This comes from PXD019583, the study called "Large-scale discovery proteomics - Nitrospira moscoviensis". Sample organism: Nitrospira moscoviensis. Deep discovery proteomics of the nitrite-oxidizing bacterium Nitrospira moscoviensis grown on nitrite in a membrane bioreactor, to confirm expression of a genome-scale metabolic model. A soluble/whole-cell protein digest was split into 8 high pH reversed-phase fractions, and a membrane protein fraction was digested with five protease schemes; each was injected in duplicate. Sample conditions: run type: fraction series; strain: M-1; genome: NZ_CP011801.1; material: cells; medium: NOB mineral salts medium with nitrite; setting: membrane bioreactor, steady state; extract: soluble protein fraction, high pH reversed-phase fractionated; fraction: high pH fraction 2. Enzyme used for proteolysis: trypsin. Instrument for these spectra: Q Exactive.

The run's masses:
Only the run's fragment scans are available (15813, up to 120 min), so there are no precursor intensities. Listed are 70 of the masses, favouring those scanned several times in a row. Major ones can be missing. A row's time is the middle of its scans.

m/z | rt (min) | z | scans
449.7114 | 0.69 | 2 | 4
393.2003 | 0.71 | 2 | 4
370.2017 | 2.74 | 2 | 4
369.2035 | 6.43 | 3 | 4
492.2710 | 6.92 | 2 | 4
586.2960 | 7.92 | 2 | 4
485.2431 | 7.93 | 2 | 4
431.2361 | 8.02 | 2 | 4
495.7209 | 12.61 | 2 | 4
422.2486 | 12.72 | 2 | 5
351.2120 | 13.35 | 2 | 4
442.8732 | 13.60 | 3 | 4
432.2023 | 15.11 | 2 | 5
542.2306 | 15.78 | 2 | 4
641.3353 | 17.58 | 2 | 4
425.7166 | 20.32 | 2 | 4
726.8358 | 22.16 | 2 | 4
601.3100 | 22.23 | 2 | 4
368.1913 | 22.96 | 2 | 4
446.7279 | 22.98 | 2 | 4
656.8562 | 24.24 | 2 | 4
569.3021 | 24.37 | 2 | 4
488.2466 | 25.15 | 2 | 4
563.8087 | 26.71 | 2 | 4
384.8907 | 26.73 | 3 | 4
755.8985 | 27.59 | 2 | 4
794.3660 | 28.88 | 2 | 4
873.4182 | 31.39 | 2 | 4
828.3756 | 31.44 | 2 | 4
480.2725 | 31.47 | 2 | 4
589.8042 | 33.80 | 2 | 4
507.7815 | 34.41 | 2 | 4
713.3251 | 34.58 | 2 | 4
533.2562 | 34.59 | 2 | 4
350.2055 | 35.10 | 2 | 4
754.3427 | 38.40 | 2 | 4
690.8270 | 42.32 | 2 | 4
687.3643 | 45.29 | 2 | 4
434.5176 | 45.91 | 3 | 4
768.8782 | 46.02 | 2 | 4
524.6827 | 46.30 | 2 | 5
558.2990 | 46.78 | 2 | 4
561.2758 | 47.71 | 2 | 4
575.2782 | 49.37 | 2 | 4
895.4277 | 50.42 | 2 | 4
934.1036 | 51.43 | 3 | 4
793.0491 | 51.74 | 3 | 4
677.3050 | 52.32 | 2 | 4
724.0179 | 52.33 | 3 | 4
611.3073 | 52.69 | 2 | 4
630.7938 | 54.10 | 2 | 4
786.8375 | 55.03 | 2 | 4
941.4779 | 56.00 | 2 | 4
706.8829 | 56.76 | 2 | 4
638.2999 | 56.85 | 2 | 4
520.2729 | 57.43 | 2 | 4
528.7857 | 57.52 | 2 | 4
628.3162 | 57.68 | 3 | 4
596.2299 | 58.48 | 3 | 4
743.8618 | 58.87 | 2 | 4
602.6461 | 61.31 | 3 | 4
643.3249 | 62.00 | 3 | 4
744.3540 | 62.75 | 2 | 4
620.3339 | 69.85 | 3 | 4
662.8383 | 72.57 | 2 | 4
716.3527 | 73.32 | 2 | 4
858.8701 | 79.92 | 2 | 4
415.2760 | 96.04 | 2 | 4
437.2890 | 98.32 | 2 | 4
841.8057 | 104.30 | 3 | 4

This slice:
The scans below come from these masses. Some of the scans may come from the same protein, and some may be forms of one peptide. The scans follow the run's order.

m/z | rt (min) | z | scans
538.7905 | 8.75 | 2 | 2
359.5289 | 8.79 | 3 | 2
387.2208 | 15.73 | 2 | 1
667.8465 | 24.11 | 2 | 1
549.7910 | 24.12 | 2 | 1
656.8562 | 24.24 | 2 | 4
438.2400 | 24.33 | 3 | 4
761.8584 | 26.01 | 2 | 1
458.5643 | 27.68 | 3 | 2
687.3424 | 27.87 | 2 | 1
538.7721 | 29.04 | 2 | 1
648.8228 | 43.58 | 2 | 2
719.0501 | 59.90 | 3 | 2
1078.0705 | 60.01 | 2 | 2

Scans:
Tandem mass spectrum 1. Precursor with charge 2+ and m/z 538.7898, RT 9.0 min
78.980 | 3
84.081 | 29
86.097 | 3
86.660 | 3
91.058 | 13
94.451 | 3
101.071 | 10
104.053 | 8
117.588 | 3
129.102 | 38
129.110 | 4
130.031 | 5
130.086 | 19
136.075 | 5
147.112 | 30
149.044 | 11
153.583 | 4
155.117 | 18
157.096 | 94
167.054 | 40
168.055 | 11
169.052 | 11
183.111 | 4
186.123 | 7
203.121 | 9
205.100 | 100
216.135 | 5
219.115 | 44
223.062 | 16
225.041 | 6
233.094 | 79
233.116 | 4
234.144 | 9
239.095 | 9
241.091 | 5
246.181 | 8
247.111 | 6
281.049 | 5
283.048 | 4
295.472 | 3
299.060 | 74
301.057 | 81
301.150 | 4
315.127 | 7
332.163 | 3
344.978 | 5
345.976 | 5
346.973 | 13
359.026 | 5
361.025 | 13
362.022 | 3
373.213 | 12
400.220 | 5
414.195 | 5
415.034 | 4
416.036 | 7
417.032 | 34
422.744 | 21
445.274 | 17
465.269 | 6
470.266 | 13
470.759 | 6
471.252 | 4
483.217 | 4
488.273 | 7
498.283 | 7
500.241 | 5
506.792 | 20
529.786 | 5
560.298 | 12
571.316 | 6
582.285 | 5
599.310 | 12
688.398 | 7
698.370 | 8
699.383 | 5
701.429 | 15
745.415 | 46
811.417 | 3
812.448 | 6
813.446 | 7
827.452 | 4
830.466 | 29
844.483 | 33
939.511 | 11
Putative peptide: TMVGKDAQVK
How sure: 99%
From: Putative periplasmic serine endoprotease DegP-like (htrA, A0A0K2GGK4)
Peak assignments:
205.100  a2
233.094  b2
745.415  y7
129.102  y1-H2O
844.483  y8
147.112  y1
84.081  imm(K-NH3)
422.744  y8++
130.086  y1-NH3
445.274  y4
373.213  y7++
560.298  y5
101.071  imm(Q)
246.181  y2
104.053  imm(M)
688.398  y6
315.127  internal-DAQ
488.273  y9++
400.220  internal-VGKD
414.195  internal-DAQV
529.786  prec-H2O++
301.150  internal-GKD
827.452  y8-NH3
332.163  b3

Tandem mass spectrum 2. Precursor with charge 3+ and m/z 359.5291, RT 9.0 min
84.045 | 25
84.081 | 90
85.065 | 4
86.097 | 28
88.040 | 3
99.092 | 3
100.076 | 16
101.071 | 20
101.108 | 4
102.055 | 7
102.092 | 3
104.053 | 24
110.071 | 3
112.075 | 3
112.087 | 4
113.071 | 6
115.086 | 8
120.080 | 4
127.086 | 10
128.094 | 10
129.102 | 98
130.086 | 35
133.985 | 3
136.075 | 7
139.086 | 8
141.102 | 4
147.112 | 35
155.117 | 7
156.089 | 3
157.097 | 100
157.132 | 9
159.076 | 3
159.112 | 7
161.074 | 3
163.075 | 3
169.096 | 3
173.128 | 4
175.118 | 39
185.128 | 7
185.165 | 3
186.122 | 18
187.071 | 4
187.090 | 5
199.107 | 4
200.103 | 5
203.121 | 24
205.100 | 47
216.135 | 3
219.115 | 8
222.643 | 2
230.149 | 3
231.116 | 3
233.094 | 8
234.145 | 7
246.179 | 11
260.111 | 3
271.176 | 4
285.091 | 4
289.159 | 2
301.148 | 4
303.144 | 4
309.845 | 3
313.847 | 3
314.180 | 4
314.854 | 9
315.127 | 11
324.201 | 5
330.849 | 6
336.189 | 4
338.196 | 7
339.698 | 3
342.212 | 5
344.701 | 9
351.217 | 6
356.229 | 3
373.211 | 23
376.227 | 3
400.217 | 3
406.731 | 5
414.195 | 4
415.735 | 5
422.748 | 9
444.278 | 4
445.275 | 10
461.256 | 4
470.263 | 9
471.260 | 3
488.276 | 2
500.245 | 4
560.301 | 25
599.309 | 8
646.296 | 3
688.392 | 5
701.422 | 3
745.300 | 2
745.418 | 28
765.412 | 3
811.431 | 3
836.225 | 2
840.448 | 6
The same neutral mass as scan 1, in a different charge state and at about the same time. Shared peaks include scan 1's y1, y2, y4, y5, y6, y7, y7++ and y8++.
Putative peptide: TMVGKDAQVK
How sure: 99%
From: Putative periplasmic serine endoprotease DegP-like (htrA, A0A0K2GGK4)
Peak assignments:
129.102  y1-H2O
84.081  imm(K-NH3)
205.100  a2
130.086  y1-NH3
147.112  y1
745.418  y7
84.045  imm(Q-NH3)
560.301  y5
104.053  imm(M)
373.211  y7++
101.071  imm(Q)
246.179  y2
315.127  internal-DAQ
445.275  y4
344.701  y6++
422.748  y8++
233.094  b2
688.392  y6
414.195  internal-DAQV
336.189  y6-NH3++
301.148  internal-GKD
101.108  imm(K)
400.217  internal-VGKD
356.229  y3-H2O
88.040  imm(D)

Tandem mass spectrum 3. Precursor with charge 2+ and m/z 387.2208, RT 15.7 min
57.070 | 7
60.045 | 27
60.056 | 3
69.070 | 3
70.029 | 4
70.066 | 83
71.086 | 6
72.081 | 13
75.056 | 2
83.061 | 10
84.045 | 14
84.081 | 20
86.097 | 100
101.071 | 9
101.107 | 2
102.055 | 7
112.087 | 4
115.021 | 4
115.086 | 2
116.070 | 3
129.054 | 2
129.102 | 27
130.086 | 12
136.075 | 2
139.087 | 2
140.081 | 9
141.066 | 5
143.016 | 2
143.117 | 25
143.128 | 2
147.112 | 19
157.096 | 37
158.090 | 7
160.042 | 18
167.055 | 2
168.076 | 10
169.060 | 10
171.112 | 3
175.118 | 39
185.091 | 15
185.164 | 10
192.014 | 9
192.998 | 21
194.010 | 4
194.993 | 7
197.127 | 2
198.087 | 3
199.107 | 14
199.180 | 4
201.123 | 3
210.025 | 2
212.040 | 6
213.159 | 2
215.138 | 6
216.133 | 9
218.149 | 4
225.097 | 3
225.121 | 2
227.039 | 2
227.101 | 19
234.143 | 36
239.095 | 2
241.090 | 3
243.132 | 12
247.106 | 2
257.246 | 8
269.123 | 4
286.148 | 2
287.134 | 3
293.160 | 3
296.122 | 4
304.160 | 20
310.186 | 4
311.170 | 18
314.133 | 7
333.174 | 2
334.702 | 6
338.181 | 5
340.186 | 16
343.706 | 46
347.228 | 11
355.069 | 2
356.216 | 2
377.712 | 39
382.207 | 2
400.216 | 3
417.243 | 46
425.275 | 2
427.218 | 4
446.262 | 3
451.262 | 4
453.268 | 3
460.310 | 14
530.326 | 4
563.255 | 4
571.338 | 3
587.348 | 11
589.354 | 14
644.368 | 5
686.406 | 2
Putative peptide: SPELISK
How sure: 99%
From: Band 7 domain-containing protein (NITMOv2_1147, A0A0K2G9F0)
Peak assignments:
86.097  imm(L/I)
70.066  imm(P)
343.706  y6++
157.096  a2
234.143  y2
129.102  y1-H2O
60.045  a1
84.081  imm(K-NH3)
147.112  y1
227.101  internal-PE
340.186  internal-PEL
185.091  b2
589.354  y5
199.107  internal-PE-CO
84.045  imm(E-H2O)
460.310  y4
130.086  y1-NH3
243.132  internal-EL
347.228  y3
216.133  y2-H2O
314.133  b3
102.055  imm(E)
215.138  internal-EL-CO
334.702  y6-H2O++
427.218  b4
296.122  b3-H2O
201.123  internal-IS
571.338  y5-H2O
453.268  internal-PELI
101.107  imm(K)
225.121  internal-EL-H2O
356.216  internal-ELI
686.406  y6
Likely also present: QGGILER (2+, m/z 386.72): y1 175.118, y2 304.160, y3 417.243, y4 530.326, y5 587.348, y6 644.368

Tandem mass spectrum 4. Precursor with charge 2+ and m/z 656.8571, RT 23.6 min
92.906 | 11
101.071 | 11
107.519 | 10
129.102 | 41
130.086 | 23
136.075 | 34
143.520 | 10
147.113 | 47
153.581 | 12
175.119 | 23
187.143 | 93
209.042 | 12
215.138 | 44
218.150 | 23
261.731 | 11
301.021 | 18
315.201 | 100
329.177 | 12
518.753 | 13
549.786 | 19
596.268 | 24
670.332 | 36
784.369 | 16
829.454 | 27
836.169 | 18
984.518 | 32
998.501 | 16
Putative peptide: TLNPDKTIDPAK
How sure: 90%
From: Putative ferredoxin-like protein YfhL (yfhL, A0A0K2GJ12)
Peak assignments:
315.201  y3
187.143  a2
147.113  y1
215.138  b2
129.102  y1-H2O
670.332  internal-PDKTID
984.518  y9
218.150  y2
130.086  y1-NH3
549.786  y10++
998.501  b9
329.177  b3

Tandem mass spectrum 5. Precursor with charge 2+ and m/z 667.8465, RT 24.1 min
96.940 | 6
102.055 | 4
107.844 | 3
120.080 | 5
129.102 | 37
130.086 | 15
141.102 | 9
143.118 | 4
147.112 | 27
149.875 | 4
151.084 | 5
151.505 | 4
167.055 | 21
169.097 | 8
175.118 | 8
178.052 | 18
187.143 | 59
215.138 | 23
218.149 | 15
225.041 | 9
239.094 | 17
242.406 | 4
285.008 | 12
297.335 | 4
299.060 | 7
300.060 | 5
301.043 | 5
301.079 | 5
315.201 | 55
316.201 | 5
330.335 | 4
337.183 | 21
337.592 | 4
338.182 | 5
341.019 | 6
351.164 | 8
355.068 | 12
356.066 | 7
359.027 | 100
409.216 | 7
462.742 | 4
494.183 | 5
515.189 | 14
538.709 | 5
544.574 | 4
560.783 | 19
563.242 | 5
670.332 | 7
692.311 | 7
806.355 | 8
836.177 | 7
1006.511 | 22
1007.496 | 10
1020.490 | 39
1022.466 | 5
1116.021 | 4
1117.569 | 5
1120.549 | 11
Against scan 4, the neutral mass is about 21.98 Da heavier. The peaks in common include that scan's b2, y1, y2 and y3. Moved by the same mass, divided by the ion's charge: that scan's b9 to 1020.490, y9 to 1006.511, y10++ to 560.783.
Putative peptide: TLNPDKTIDPAK with a sodium ion in place of a proton (+21.982 Da) (unlocalised)
How sure: 90%
From: Putative ferredoxin-like protein YfhL (yfhL, A0A0K2GJ12)
Peak assignments:
187.143  a2
315.201  y3
1020.490  b9
129.102  y1-H2O
147.112  y1
215.138  b2
1006.511  y9
560.783  y10++
218.149  y2
130.086  y1-NH3
1120.549  y10
563.242  b5

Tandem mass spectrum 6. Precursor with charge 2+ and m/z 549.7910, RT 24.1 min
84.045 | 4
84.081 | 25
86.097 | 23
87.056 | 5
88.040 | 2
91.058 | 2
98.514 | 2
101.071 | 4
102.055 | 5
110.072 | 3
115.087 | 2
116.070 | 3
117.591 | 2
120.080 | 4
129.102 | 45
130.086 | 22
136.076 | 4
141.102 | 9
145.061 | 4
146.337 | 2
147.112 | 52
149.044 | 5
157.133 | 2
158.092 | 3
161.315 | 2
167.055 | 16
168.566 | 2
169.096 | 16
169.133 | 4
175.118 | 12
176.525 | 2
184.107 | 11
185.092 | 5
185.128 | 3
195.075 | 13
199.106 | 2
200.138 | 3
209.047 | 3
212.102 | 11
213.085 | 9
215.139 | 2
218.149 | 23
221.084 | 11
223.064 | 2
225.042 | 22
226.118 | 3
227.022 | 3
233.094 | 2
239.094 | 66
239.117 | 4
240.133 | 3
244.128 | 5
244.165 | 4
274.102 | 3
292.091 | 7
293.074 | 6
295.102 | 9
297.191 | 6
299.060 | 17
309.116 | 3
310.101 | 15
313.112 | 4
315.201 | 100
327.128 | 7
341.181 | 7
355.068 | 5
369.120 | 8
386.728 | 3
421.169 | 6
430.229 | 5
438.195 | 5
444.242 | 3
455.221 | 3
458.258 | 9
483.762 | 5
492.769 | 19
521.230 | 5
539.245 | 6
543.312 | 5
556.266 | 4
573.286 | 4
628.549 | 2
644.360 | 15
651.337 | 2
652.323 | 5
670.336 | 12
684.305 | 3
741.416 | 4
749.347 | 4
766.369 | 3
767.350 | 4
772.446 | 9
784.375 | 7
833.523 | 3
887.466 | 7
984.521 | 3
Relative to scan 4, this peptide measures about 214.13 Da lighter. The peaks in common include that scan's y1, y2, y3 and y9. Shifted by that mass: scan 4's b9 to 784.375 (b7 here).
Putative peptide: NPDKTIDPAK
How sure: 99%
From: Putative ferredoxin-like protein YfhL (yfhL, A0A0K2GJ12)
Peak assignments:
315.201  y3
147.112  y1
129.102  y1-H2O
84.081  imm(K-NH3)
218.149  y2
86.097  imm(L/I)
130.086  y1-NH3
492.769  y9++
169.096  internal-PA
310.101  b3-NH3
644.360  y6
195.075  b2-NH3
670.336  internal-PDKTID
212.102  b2
184.107  a2
213.085  internal-PD
772.446  y7
458.258  internal-DKTI
141.102  internal-PA-CO
327.128  b3
341.181  internal-PDK
887.466  y8
784.375  b7
539.245  b5-NH3
297.191  y3-H2O
244.128  internal-DK
438.195  b4-NH3
652.323  b6-NH3
185.092  internal-PD-CO
483.762  y9-H2O++
87.056  a1
430.229  y4
543.312  y5
767.350  b7-NH3
556.266  b5
309.116  b3-H2O
444.242  y8++
200.138  y2-H2O
386.728  y7++
984.521  y9
455.221  b4
766.369  b7-H2O
651.337  b6-H2O
88.040  imm(D)
215.139  internal-TI

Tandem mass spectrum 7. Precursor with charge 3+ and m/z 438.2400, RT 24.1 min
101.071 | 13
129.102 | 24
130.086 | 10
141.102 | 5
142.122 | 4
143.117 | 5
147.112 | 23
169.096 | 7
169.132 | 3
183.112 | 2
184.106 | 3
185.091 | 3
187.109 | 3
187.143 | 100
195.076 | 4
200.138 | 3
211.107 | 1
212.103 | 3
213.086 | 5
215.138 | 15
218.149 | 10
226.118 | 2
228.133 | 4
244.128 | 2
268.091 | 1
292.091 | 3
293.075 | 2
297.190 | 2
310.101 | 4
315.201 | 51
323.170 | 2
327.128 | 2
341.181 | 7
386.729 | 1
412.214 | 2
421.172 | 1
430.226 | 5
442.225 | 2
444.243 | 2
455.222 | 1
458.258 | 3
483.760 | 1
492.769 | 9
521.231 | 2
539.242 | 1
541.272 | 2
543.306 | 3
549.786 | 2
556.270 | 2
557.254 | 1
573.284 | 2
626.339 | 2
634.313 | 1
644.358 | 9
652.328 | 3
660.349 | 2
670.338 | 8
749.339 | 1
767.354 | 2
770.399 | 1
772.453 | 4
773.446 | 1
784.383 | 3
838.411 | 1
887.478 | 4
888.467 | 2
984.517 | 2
The same neutral mass as scan 4, in a different charge state. The peaks in common include that scan's b2, y1, y2, y3 and y10++.
Putative peptide: TLNPDKTIDPAK
How sure: 99%
From: Putative ferredoxin-like protein YfhL (yfhL, A0A0K2GJ12)
Peak assignments:
187.143  a2
315.201  y3
129.102  y1-H2O
147.112  y1
215.138  b2
130.086  y1-NH3
218.149  y2
492.769  y9++
644.358  y6
670.338  internal-PDKTID
169.096  internal-PA
341.181  internal-PDK
213.086  internal-PD
430.226  y4
141.102  internal-PA-CO
887.478  y8
772.453  y7
228.133  internal-LN
200.138  y2-H2O
652.328  b6-NH3
543.306  y5
458.258  internal-DKTI
212.103  internal-NP
185.091  internal-PD-CO
184.106  internal-NP-CO
244.128  internal-DK
327.128  internal-NPD
549.786  y10++
444.243  y8++
541.272  y10-NH3++
442.225  internal-PDKT
297.190  y3-H2O
412.214  y4-H2O
455.222  internal-NPDK
483.760  y9-H2O++
386.729  y7++
770.399  b7

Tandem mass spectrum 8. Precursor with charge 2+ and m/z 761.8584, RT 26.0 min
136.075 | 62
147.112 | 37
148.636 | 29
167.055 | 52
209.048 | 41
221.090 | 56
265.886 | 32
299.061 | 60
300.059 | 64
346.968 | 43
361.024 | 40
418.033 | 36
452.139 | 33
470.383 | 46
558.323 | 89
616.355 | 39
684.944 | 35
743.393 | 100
Putative peptide: no peptide assigned

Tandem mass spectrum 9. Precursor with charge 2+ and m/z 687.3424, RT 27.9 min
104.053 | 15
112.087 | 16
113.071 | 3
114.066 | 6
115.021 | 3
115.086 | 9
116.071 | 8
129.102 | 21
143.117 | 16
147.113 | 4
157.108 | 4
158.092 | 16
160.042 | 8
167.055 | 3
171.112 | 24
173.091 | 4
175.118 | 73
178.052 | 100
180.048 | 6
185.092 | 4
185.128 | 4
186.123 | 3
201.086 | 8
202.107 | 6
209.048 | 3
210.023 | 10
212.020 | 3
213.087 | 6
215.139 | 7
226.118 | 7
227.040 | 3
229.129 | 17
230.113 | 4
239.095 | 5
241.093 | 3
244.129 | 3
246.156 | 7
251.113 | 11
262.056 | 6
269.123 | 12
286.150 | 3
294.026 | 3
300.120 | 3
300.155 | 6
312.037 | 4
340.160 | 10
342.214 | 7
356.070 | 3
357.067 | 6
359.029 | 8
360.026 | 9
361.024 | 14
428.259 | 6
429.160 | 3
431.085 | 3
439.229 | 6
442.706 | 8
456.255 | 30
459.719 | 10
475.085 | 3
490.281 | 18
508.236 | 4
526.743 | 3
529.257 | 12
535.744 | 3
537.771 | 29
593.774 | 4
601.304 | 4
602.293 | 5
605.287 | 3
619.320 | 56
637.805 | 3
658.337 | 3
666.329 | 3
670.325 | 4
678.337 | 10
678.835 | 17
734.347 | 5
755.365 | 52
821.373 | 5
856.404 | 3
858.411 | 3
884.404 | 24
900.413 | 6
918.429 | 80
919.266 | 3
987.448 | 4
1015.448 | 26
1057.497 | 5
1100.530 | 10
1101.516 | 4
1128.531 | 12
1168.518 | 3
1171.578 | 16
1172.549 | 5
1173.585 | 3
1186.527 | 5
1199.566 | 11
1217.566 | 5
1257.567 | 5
Putative peptide: VAERPSDEMLAR
How sure: 99%
From: Putative periplasmic serine endoprotease DegP-like (htrA, A0A0K2GGK4)
Peak assignments:
918.429  y8
175.118  y1
619.320  y5
755.365  b7
456.255  b4
537.771  y9++
1015.448  b9
171.112  b2
884.404  b8
490.281  y4
229.129  y2-NH3
678.835  prec-NH3++
1171.578  a11
143.117  a2
112.087  imm(R-NH3)
158.092  y1-NH3
104.053  imm(M)
1128.531  b10
529.257  y9-NH3++
1199.566  b11
678.337  prec-H2O++
459.719  y8++
1100.530  a10
201.086  internal-AE
442.706  b8++
246.156  y2
342.214  y3-NH3
428.259  a4
300.155  b3
900.413  y8-H2O
439.229  b4-NH3
821.373  y7
1057.497  y9-NH3
602.293  y10++
734.347  y6
593.774  y10-NH3++
601.304  y5-H2O
157.108  y1-H2O
185.092  internal-PS
173.091  internal-AE-CO
185.128  internal-LA
987.448  a9
637.805  y11++
286.150  internal-ER
300.120  internal-PSD
429.160  internal-PSDE

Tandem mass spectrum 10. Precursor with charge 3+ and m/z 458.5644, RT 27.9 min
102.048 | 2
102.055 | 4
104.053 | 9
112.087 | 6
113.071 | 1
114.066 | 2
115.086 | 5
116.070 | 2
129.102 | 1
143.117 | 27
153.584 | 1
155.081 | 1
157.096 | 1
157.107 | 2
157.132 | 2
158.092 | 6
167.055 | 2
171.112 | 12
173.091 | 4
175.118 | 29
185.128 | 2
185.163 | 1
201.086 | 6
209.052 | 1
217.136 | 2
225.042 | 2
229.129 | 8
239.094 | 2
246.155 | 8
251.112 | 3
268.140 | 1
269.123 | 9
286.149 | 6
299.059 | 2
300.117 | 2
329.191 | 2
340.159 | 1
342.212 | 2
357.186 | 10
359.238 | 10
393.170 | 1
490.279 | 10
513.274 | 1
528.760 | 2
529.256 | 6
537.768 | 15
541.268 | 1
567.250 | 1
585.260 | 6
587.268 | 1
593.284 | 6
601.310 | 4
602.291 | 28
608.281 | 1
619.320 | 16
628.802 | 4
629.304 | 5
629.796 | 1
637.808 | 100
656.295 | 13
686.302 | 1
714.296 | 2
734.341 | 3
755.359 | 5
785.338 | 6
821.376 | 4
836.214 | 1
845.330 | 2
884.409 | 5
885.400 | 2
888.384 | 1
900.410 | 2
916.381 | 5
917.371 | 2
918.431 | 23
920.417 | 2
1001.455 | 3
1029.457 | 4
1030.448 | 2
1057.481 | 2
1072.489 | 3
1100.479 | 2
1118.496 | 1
The same neutral mass as scan 9, in a different charge state and at about the same time. Shared peaks include that scan's y4, y5, y6, y7, y8, y9++, y10++ and y11++.
Putative peptide: VAERPSDEMLAR
How sure: 99%
From: Putative periplasmic serine endoprotease DegP-like (htrA, A0A0K2GGK4)
Peak assignments:
637.808  y11++
175.118  y1
602.291  y10++
143.117  a2
918.431  y8
619.320  y5
537.768  y9++
171.112  b2
357.186  internal-AER
359.238  y3
490.279  y4
104.053  imm(M)
246.155  y2
229.129  y2-NH3
158.092  y1-NH3
529.256  y9-NH3++
286.149  internal-ER
112.087  imm(R-NH3)
593.284  y10-H2O++
201.086  internal-AE
755.359  b7
884.409  b8
629.304  y11-H2O++ isotope
601.310  y5-H2O
628.802  y11-H2O++
102.055  imm(E)
173.091  internal-AE-CO
821.376  y7
734.341  y6
342.212  y3-NH3
300.117  internal-PSD
528.760  y9-H2O++
185.128  internal-LA
157.107  y1-H2O
157.132  internal-LA-CO
268.140  internal-ER-H2O

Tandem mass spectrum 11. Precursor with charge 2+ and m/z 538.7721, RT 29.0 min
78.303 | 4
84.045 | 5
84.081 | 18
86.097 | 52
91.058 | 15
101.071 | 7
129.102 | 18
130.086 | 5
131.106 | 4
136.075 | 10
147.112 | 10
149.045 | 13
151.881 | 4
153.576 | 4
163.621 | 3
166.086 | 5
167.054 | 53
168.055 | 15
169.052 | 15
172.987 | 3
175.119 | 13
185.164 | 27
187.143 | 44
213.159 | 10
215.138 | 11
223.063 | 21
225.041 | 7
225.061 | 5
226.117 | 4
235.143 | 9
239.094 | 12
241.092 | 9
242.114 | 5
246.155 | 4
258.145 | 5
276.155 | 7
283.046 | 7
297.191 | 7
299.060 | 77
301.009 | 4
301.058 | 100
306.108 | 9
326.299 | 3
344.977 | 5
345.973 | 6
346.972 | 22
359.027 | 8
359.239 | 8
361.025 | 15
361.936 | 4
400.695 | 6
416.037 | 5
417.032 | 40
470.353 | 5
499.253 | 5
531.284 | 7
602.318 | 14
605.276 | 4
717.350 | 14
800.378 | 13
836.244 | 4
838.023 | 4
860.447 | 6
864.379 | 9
Putative peptide: LVM[+15.9949]DAGDIAR
How sure: 99%
From: Bifunctional protein PyrR (pyrR, A0A0K2GFJ4)
Peak assignments:
86.097  imm(L/I)
185.164  a2
602.318  y6
717.350  y7
175.119  y1
213.159  b2
864.379  y8
359.239  y3
531.284  y5
246.155  y2

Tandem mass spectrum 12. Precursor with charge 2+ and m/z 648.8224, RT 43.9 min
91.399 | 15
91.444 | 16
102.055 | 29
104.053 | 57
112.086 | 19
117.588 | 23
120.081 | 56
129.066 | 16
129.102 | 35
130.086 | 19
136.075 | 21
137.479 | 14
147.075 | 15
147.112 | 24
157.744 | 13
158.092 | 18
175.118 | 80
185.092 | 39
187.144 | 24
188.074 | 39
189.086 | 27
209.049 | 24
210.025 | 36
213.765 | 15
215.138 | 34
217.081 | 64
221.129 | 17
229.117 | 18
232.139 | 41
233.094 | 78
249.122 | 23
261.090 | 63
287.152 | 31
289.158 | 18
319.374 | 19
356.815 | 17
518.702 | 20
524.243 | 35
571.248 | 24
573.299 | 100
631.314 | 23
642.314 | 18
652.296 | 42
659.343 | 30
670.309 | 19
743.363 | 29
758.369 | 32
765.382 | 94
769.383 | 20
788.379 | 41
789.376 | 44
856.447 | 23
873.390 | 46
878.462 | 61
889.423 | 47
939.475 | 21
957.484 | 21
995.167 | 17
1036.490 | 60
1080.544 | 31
Putative peptide: TDTTLIQYEGR
How sure: 99%
From: Methyltransferase FkbM domain-containing protein (NITMOv2_3503, A0A0K2GG09)
Peak assignments:
765.382  y6
175.118  y1
217.081  b2
878.462  y7
652.296  y5
232.139  y2
524.243  y4
1080.544  y9
102.055  imm(E)
189.086  a2
136.075  imm(Y)
112.086  imm(R-NH3)
158.092  y1-NH3

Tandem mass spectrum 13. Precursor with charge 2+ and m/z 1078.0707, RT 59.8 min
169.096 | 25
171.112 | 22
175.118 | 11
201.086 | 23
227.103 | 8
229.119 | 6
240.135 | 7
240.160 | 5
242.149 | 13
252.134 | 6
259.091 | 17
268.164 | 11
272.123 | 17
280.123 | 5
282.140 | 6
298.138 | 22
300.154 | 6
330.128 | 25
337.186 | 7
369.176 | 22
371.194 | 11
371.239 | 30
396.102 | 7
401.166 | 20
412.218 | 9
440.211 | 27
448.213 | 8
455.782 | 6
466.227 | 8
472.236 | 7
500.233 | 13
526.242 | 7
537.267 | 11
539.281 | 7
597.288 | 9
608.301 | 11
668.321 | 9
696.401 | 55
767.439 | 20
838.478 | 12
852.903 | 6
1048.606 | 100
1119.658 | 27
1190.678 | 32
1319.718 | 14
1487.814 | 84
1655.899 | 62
Putative peptide: VAAEEPAPAEAAPLAAPVEPVR
How sure: 99%
From: Uncharacterized protein (NITMOv2_0186, A0A0K2G6M7)
Peak assignments:
1048.606  y10
1487.814  y15
1655.899  y17
696.401  y6
1190.678  y12
371.239  y3
1119.658  y11
440.211  internal-PAEAA
330.128  internal-AEE
169.096  internal-PA
201.086  internal-AE
298.138  internal-EPA
171.112  b2
369.176  internal-APAE
767.439  y7
401.166  internal-AAEE
259.091  internal-EE
272.123  internal-AAE
1319.718  y13
500.233  b5
242.149  b3
838.478  y8
537.267  internal-PAPAEA
371.194  b4
268.164  internal-APV
175.118  y1
597.288  b6
668.321  b7
227.103  internal-EP
466.227  internal-PAPAE
337.186  internal-PAPA
240.135  internal-APA
472.236  a5
229.119  internal-VE

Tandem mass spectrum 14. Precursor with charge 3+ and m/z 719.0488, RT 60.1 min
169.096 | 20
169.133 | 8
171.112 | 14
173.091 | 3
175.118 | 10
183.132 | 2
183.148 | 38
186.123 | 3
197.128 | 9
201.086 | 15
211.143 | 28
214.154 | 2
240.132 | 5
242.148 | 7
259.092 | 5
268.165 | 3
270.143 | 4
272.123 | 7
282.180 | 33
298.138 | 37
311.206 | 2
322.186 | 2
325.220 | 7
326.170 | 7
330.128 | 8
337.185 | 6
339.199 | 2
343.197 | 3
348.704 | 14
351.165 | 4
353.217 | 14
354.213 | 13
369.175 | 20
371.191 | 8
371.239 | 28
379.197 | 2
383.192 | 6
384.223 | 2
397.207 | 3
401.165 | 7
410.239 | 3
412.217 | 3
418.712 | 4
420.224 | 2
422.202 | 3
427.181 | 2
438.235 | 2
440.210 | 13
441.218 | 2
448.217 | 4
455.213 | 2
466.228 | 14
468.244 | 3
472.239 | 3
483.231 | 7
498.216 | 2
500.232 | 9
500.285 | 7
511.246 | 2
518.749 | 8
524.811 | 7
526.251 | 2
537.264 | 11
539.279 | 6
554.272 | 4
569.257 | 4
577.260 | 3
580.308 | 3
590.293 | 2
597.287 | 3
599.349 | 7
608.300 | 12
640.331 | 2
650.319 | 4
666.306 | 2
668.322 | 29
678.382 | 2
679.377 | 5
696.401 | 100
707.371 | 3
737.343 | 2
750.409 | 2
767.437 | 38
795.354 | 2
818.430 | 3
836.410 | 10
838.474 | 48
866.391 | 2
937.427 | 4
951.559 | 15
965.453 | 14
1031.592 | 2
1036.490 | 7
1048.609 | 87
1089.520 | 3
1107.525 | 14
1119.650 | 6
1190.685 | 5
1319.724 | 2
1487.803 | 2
The same neutral mass as scan 13, in a different charge state and at about the same time. The peaks in common include scan 13's y6, y7, y8, y10, y11, y12, y13 and y15.
Putative peptide: VAAEEPAPAEAAPLAAPVEPVR
How sure: 99%
From: Uncharacterized protein (NITMOv2_0186, A0A0K2G6M7)
Peak assignments:
696.401  y6
1048.609  y10
838.474  y8
767.437  y7
183.148  internal-PL-CO
298.138  internal-EPA
282.180  internal-APL
668.322  b7
371.239  y3
211.143  internal-PL
369.175  internal-APAE
169.096  internal-PA
951.559  y9
201.086  internal-AE
348.704  y6++
1107.525  b12
965.453  b10
171.112  b2
353.217  internal-AAPL
466.228  internal-PAPAE
440.210  internal-PAEAA
354.213  y3-NH3
537.264  internal-PAPAEA
175.118  y1
836.410  b9
500.232  b5
197.128  internal-PV
330.128  internal-AEE
169.133  internal-PV-CO
371.191  b4
272.123  internal-AAE
326.170  internal-PVE
242.148  b3
1036.490  b11
401.165  internal-AAEE
524.811  y10++
599.349  y5
500.285  y4
1119.650  y11
337.185  internal-PAPA
259.092  internal-EE
1190.685  y12
679.377  y6-NH3
240.132  internal-APA
186.123  y3++
397.207  internal-APVE
343.197  a4
268.165  internal-APV
597.287  b6
1089.520  b12-H2O
472.239  a5
173.091  internal-AE-CO
384.223  y7++
214.154  a3
1031.592  y10-NH3
339.199  internal-AAPV
640.331  a7
750.409  y7-NH3
1487.803  y15
1319.724  y13
427.181  internal-AEEP

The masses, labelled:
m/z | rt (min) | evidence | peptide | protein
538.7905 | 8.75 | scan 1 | TMVGKDAQVK | htrA
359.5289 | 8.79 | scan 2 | TMVGKDAQVK | htrA
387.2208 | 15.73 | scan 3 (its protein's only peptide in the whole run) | SPELISK | Band 7 domain-containing protein (A0A0K2G9F0) (rests on one peptide)
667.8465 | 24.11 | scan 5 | TLNPDKTIDPAK with a sodium ion in place of a proton (+21.982 Da); the site is not settled | yfhL
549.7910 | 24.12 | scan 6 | NPDKTIDPAK | yfhL
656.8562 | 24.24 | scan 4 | TLNPDKTIDPAK | yfhL
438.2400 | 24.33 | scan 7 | TLNPDKTIDPAK | yfhL
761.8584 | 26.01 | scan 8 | not assigned | -
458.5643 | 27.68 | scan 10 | VAERPSDEMLAR | htrA
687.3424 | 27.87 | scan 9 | VAERPSDEMLAR | htrA
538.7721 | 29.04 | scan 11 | LVM[+15.9949]DAGDIAR | pyrR
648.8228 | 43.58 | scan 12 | TDTTLIQYEGR | Methyltransferase FkbM domain-containing protein (A0A0K2GG09)
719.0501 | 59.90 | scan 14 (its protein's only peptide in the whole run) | VAAEEPAPAEAAPLAAPVEPVR | Uncharacterized protein (A0A0K2G6M7) (rests on one peptide)
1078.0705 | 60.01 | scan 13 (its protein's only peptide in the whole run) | VAAEEPAPAEAAPLAAPVEPVR | Uncharacterized protein (A0A0K2G6M7) (rests on one peptide)

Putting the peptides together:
- Scans 1, 2, 9 and 10: 2 peptides of Putative periplasmic serine endoprotease DegP-like (htrA, A0A0K2GGK4). These scans cover residues 358-367 and 381-392 of its 504 residues.
- Scans 4, 5, 6 and 7: 2 peptides of Putative ferredoxin-like protein YfhL (yfhL, A0A0K2GJ12). These scans cover residues 97-108 of its 115 residues.